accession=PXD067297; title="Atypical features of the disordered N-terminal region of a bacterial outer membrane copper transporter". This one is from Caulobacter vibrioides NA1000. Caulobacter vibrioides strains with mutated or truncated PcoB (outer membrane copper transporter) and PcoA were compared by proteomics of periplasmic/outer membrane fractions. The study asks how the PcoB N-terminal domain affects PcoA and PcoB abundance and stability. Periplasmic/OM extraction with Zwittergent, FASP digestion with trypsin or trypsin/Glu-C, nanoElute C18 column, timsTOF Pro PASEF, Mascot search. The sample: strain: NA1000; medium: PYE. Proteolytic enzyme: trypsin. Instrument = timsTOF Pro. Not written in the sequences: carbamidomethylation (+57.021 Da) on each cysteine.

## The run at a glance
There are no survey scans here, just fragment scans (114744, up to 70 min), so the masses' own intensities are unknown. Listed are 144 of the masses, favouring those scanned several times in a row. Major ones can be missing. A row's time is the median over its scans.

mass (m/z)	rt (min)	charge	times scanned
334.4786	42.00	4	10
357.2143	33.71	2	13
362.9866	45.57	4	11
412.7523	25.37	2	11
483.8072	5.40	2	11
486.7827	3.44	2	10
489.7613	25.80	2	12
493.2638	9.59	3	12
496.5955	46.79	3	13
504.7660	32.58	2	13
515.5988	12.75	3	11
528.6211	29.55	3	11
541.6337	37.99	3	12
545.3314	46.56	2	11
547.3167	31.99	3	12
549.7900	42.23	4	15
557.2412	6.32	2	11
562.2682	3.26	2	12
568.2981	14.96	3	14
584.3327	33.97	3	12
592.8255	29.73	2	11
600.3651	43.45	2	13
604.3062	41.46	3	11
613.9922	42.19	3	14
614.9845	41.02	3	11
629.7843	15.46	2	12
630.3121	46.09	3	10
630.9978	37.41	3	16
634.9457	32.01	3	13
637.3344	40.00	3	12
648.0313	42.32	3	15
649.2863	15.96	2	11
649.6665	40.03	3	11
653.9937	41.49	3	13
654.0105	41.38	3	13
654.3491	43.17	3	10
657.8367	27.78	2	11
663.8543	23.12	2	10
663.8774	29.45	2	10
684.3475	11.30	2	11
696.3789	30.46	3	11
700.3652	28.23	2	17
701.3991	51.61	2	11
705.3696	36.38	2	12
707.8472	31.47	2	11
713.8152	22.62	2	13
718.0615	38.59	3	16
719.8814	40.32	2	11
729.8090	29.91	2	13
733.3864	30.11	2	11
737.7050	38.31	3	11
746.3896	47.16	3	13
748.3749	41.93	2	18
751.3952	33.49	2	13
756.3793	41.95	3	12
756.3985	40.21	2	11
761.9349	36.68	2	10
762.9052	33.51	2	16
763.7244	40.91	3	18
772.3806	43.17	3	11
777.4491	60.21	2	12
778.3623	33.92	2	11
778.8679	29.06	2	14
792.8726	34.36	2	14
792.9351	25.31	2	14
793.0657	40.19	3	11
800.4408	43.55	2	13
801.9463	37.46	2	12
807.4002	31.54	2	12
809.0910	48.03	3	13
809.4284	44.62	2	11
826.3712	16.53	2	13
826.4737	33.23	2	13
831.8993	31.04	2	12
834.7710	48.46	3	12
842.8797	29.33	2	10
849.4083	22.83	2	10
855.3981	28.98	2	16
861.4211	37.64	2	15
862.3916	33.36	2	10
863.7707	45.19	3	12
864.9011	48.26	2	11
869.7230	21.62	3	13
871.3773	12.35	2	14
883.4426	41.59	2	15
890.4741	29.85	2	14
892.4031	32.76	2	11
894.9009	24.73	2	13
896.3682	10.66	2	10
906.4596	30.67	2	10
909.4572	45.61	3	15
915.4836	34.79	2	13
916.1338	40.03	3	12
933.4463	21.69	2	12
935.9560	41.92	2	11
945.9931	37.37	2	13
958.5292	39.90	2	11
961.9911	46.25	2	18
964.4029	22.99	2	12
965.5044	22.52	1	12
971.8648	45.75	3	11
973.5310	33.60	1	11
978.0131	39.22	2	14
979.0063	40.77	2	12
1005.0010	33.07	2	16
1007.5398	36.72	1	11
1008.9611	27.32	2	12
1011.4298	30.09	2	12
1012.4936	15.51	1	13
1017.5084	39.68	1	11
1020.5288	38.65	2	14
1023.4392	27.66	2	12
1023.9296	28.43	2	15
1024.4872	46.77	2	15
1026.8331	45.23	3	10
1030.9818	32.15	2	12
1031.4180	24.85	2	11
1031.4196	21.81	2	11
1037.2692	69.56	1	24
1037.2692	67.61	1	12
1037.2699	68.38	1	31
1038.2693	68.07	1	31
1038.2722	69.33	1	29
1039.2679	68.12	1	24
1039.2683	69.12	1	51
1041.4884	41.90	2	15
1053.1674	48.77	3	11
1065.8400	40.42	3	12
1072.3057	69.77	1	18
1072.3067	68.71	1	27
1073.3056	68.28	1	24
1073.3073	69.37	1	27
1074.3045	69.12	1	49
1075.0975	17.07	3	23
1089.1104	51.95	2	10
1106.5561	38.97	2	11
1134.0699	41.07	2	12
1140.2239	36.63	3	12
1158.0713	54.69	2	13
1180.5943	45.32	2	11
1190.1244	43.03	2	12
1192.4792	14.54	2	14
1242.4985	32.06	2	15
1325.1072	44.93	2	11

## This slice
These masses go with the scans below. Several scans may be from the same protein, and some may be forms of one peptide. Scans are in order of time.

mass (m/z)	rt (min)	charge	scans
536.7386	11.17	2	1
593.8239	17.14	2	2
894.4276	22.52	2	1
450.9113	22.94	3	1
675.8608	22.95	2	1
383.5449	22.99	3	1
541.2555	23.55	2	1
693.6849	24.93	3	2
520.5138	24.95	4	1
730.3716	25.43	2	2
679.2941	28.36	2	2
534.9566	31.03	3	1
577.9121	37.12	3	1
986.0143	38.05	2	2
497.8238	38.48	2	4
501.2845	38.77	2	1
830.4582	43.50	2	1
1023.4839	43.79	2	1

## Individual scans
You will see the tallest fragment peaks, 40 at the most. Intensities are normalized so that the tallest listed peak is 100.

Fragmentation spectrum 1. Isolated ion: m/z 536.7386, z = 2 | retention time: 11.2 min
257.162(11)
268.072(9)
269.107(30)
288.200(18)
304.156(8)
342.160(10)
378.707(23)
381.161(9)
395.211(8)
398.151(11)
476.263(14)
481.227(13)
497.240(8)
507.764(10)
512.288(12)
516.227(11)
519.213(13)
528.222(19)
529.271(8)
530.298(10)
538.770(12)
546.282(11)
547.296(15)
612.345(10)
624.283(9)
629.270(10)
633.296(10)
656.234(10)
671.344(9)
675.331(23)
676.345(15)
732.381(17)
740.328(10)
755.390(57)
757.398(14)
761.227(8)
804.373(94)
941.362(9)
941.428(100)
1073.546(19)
Annotation:
ion	m/z
y7	941.428
y6	804.373
b2	269.107
y5	675.331
p-NH3++	528.222
y2	288.200
b3	398.151
y4	546.282
b5	656.234
y4-NH3	529.271
Proposed peptide: MHEEEEIR
Confidence: near certain, 99%

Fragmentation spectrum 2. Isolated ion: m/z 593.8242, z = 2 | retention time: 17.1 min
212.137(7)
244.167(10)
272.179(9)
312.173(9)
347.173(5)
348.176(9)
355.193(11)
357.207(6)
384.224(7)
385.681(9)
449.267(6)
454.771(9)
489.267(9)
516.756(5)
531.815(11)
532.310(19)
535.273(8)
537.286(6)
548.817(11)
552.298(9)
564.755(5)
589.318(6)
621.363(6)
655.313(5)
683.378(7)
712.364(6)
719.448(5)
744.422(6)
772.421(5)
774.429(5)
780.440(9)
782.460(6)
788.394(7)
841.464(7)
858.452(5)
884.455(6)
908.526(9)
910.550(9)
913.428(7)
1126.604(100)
Annotation: no ion series assigned
Proposed peptide: unknown

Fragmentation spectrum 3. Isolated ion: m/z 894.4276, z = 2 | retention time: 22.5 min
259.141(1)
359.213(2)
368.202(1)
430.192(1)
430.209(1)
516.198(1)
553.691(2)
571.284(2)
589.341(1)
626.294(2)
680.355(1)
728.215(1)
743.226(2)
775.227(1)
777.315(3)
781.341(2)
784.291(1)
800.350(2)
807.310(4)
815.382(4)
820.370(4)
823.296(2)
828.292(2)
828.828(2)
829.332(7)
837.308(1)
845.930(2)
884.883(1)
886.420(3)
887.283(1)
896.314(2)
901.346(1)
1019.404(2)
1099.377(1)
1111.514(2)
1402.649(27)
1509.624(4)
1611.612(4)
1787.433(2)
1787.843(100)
Annotation:
ion	m/z
p	1787.843
y13	1402.649
y16++	815.382
y10	1111.514
Proposed peptide: ASAGVPGHGSEFQAGPYR
Confidence: toss-up, 60%

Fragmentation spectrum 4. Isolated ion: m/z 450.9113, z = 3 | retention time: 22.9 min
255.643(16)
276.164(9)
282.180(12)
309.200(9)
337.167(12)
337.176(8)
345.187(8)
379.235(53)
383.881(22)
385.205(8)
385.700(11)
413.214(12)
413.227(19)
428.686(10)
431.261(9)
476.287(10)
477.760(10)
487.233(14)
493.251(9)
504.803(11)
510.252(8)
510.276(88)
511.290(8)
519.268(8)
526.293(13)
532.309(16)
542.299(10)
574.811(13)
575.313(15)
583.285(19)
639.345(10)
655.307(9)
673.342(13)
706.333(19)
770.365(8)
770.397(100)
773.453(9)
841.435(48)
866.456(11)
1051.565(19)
Annotation:
ion	m/z
y6	770.397
y4	510.276
int(PPLA)	379.235
b8	841.435
y3	413.227
y9	1051.565
y4++	255.643
y10++ isotope	575.313
y10++	574.811
y9++	526.293
y5	673.342
int(PLA)	282.180
y6++	385.700
y8++	477.760
int(PLAPY)	542.299
int(PPLAPY)	639.345
int(PPLAP)	476.287
y2	276.164
y4-NH3	493.251
y5++	337.176
Proposed peptide: TTPPLAPYPHTR
Confidence: near certain, 99%

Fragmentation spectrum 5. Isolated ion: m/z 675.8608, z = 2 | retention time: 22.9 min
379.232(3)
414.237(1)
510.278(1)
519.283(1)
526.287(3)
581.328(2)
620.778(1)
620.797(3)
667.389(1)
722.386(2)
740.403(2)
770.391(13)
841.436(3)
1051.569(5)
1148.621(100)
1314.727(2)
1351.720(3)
Same neutral mass as scan 4, at another charge and at about the same time. The peaks in common include scan 4's b8, y4, y6, y9 and y9++.
Annotation:
ion	m/z
y10	1148.621
y6	770.391
y9	1051.569
int(PPLA)	379.232
y9++	526.287
b8	841.436
b6	581.328
y4	510.278
Proposed peptide: TTPPLAPYPHTR
Confidence: very likely, 90%

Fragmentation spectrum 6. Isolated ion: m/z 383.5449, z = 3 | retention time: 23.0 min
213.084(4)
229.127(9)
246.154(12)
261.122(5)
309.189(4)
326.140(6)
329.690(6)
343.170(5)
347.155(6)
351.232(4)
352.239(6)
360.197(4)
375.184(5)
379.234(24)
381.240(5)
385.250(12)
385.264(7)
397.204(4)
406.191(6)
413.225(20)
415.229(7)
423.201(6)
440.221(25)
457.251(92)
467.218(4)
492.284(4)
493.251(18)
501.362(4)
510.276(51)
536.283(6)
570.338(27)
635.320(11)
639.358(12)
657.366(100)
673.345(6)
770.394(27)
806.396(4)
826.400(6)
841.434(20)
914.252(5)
Against scan 5, this peptide measures about 202.09 Da lighter. The peaks in common include that scan's y4 and y6. Moved by the same mass: scan 5's b6 to 379.234 (b4 here).
Annotation:
ion	m/z
y4	510.276
y6	770.394
b4	379.234
y7	841.434
y3	413.225
y4-NH3	493.251
b6	639.358
y5	673.345
Proposed peptide: PPLAPYPHTR
Confidence: near certain, 99%

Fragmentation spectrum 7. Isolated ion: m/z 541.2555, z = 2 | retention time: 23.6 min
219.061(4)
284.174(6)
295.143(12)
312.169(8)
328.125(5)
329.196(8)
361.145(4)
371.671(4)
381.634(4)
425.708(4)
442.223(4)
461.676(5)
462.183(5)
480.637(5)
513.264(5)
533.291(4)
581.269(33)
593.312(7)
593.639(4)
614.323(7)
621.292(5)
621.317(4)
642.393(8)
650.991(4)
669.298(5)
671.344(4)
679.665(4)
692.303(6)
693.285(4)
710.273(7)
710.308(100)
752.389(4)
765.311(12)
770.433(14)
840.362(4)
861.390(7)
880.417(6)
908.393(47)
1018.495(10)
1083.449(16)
Annotation: no ion series assigned
Proposed peptide: no confident match

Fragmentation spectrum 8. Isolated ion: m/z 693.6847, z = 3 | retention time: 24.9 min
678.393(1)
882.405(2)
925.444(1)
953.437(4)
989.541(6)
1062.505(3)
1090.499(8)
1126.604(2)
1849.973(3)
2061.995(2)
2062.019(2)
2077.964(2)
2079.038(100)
Annotation:
ion	m/z
p	2079.038
b10	1090.499
y9	989.541
b9	953.437
a10	1062.505
y17	1849.973
y10	1126.604
b8	882.405
a9	925.444
y6	678.393
Proposed peptide: NDRPAAEQAHPVDLYVGAR
Confidence: very likely, 90%

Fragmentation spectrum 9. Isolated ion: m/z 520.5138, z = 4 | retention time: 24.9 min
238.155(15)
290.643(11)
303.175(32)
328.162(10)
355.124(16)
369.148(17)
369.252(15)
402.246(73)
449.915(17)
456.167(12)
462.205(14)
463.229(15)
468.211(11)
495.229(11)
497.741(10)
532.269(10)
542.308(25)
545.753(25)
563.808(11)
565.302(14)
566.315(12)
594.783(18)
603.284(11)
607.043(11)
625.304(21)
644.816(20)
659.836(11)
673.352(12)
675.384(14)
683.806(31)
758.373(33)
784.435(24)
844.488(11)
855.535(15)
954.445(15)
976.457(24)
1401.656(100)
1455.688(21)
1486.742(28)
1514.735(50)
Annotation:
ion	m/z
b13	1401.656
y4	402.246
b14	1514.735
y3	303.175
a14	1486.742
b10++	545.753
b6	625.304
b3-NH3	369.148
y5	565.302
y10++	563.808
b9-H2O++	468.211
Proposed peptide: NDRPAAEQAHPVDLYVGAR
Confidence: very likely, 90%

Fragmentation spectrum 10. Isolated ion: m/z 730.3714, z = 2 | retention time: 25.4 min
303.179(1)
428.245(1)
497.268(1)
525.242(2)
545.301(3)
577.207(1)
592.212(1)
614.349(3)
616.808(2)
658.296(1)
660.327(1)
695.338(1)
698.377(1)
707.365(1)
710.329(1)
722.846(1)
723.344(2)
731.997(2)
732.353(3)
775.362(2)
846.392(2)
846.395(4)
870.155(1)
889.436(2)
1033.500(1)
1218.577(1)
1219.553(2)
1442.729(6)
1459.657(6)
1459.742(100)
Annotation:
ion	m/z
p	1459.742
y8	846.395
b6	614.349
y5	545.301
y7	775.362
y6	660.327
y3	303.179
y12	1218.577
b4	428.245
b5-H2O	497.268
Proposed peptide: KIADSVADDIEAGR
Confidence: very likely, 90%

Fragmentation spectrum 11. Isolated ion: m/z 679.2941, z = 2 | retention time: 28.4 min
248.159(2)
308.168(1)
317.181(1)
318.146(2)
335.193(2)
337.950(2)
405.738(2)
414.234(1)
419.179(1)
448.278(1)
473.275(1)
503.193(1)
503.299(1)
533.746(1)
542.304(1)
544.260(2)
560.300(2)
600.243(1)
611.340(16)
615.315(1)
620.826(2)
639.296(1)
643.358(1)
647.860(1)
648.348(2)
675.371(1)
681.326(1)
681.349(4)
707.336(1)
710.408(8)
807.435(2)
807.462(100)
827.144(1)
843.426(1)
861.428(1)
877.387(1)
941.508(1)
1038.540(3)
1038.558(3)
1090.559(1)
Annotation: no ion series assigned
Proposed peptide: no confident match

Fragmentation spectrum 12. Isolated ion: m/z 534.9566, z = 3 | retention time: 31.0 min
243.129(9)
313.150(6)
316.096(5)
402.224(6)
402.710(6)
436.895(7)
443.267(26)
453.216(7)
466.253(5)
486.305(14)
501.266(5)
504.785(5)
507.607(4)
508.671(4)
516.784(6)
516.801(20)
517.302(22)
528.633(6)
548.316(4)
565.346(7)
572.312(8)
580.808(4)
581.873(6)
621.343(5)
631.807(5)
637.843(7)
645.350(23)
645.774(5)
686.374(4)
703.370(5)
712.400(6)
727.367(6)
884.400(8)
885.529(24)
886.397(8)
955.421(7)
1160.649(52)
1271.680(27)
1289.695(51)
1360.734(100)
Annotation:
ion	m/z
y12	1360.734
y10	1160.649
y11	1289.695
y11-H2O	1271.680
y8++	443.267
y8	885.529
y11++	645.350
y9++ isotope	517.302
y9++	516.801
y4	486.305
y10-NH3++	572.312
Proposed peptide: ELAEQFGVSRPTLR
Confidence: very likely, 90%

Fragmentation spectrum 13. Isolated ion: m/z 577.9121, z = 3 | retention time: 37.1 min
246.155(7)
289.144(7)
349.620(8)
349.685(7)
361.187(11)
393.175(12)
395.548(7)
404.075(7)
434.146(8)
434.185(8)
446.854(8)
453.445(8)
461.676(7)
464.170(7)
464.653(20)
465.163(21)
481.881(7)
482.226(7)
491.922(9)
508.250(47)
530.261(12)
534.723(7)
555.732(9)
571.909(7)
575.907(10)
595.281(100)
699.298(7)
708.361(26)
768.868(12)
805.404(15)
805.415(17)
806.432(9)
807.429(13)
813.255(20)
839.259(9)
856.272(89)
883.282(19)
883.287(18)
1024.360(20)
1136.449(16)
Annotation:
ion	m/z
y10++	595.281
y3	361.187
b9-NH3++	555.732
p-H2O+++	571.909
Proposed peptide: M[+15.9949]HEEEEIRGEDADR
Confidence: toss-up, 60%

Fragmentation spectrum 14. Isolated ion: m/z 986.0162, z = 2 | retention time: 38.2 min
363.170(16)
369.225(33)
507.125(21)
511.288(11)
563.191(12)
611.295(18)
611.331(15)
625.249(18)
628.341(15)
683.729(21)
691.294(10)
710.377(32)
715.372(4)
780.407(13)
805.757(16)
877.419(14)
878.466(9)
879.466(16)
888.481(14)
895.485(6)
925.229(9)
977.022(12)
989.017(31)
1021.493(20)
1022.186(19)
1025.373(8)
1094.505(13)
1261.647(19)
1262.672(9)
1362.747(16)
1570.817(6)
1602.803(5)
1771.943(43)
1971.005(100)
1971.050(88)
Annotation:
ion	m/z
y17	1771.943
y3	369.225
b7	710.377
y12	1261.647
y7	780.407
p-H2O++	977.022
int(PSNIV)	511.288
y15-NH3	1570.817
b16	1602.803
Proposed peptide: AQPSNIVGEVVPNPAEPPR
Confidence: toss-up, 60%

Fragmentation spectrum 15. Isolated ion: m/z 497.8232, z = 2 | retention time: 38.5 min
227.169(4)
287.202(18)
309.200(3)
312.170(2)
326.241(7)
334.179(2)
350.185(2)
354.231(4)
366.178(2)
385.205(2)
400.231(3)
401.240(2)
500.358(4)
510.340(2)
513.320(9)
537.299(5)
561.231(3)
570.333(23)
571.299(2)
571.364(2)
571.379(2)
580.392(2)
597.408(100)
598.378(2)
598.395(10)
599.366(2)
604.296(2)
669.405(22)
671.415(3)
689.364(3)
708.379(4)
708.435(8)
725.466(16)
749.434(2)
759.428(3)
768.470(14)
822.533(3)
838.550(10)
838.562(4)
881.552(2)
Annotation:
ion	m/z
y6	570.333
y7	669.405
y8	768.470
y5	513.320
b3	326.241
y4	400.231
y9	881.552
y3-NH3	312.170
Proposed peptide: LLVVGLAPGR
Confidence: near certain, 99%

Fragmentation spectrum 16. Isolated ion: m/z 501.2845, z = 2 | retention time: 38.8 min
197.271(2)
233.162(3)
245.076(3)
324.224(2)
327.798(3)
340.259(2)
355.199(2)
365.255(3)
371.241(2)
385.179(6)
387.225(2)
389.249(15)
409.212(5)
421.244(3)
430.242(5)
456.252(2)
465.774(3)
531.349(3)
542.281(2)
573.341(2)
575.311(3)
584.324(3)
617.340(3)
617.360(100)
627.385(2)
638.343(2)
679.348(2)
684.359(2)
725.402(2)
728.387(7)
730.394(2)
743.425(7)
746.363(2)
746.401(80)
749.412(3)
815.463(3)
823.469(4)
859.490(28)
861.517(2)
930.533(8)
Annotation:
ion	m/z
y5	617.360
y6	746.401
y7	859.490
y3	389.249
y8	930.533
y6-H2O	728.387
y7++	430.242
y7-H2O++	421.244
int(ED)	245.076
y8++	465.774
y3-H2O	371.241
Proposed peptide: AALEDLLTR
Confidence: near certain, 99%

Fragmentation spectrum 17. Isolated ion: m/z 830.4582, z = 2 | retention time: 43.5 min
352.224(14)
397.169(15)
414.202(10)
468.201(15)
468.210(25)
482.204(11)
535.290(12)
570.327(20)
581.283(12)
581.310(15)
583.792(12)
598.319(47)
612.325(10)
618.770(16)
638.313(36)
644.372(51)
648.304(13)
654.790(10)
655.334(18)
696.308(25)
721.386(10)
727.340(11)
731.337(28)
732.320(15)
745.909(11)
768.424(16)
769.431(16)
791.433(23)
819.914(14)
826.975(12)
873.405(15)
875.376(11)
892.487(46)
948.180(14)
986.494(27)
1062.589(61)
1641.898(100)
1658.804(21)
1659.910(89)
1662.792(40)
Annotation:
ion	m/z
p	1659.910
y9	1062.589
y5	644.372
b6	598.319
y7	892.487
b7-NH3	638.313
b5-NH3	468.210
y6	791.433
a6	570.327
b7	655.334
b8	768.424
b8 isotope	769.431
b4-NH3	397.169
b6-NH3	581.283
b4	414.202
Proposed peptide: QVADALGITFQQIQK
Confidence: very likely, 90%

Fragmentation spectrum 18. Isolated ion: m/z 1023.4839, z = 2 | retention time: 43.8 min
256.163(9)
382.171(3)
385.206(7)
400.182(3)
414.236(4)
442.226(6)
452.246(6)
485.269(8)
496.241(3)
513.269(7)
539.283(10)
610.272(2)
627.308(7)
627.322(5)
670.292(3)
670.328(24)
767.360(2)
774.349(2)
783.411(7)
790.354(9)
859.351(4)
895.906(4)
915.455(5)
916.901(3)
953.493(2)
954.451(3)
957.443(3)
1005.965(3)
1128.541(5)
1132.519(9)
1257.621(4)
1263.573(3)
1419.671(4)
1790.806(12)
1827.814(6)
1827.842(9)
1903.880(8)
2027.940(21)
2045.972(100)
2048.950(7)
Annotation:
ion	m/z
p	2045.972
y6	670.328
y16	1790.806
y5	539.283
b3	256.163
b11	1132.519
y17	1903.880
a6	485.269
y7	783.411
b6	513.269
b7	627.308
b4	385.206
b5	442.226
y4	452.246
y10	1128.541
y16++	895.906
a5	414.236
y12	1419.671
b12	1263.573
b7-NH3	610.272
y13++	767.360
Proposed peptide: AALEGANYQDVMIMSYAAK
Confidence: near certain, 99%

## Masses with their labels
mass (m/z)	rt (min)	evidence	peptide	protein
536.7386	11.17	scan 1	MHEEEEIR	GntR-family transcriptional regulator (A0A0H3CAZ4)
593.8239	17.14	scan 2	unlabelled	-
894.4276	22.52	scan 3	ASAGVPGHGSEFQAGPYR (uncertain)	Type-5 uracil-DNA glycosylase (A0A0H3C7W0), if the peptide is right
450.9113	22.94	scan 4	TTPPLAPYPHTR	Delta-aminolevulinic acid dehydratase (A0A0H3C809)
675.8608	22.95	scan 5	TTPPLAPYPHTR	Delta-aminolevulinic acid dehydratase (A0A0H3C809)
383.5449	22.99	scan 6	PPLAPYPHTR	Delta-aminolevulinic acid dehydratase (A0A0H3C809)
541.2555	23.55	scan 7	unlabelled	-
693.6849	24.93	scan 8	NDRPAAEQAHPVDLYVGAR	Xre-family transcriptional regulator (A0A0H3C9Q5)
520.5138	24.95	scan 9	NDRPAAEQAHPVDLYVGAR	Xre-family transcriptional regulator (A0A0H3C9Q5)
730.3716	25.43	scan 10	KIADSVADDIEAGR	GntR-family transcriptional regulator (A0A0H3CAZ4)
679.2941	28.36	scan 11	unlabelled	-
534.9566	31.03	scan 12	ELAEQFGVSRPTLR	GntR-family transcriptional regulator (A0A0H3CAZ4)
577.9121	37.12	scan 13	M[+15.9949]HEEEEIRGEDADR (uncertain)	GntR-family transcriptional regulator (A0A0H3CAZ4), if the peptide is right
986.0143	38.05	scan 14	AQPSNIVGEVVPNPAEPPR (uncertain)	Type-5 uracil-DNA glycosylase (A0A0H3C7W0), if the peptide is right
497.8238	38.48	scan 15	LLVVGLAPGR	Type-5 uracil-DNA glycosylase (A0A0H3C7W0)
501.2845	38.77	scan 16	AALEDLLTR	a variant or close relative of GntR-family transcriptional regulator (A0A0H3CAZ4)
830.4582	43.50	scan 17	QVADALGITFQQIQK	Xre-family transcriptional regulator (A0A0H3C9Q5)
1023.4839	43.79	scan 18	AALEGANYQDVMIMSYAAK	Delta-aminolevulinic acid dehydratase (A0A0H3C809)

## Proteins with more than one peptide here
- Scans 1, 10, 12 and 16: 4 peptides of GntR-family transcriptional regulator (CCNA_02904, A0A0H3CAZ4) or of its close relatives. Scan 13 may belong here too.
- Scans 4, 5, 6 and 18: 3 peptides of Delta-aminolevulinic acid dehydratase (CCNA_01409, A0A0H3C809). These scans cover residues 2-13 and 184-202 of its 334 residues.
- Scans 8, 9 and 17: 2 peptides of Xre-family transcriptional regulator (CCNA_02415, A0A0H3C9Q5). These scans cover residues 2-20 and 34-48 of its 135 residues.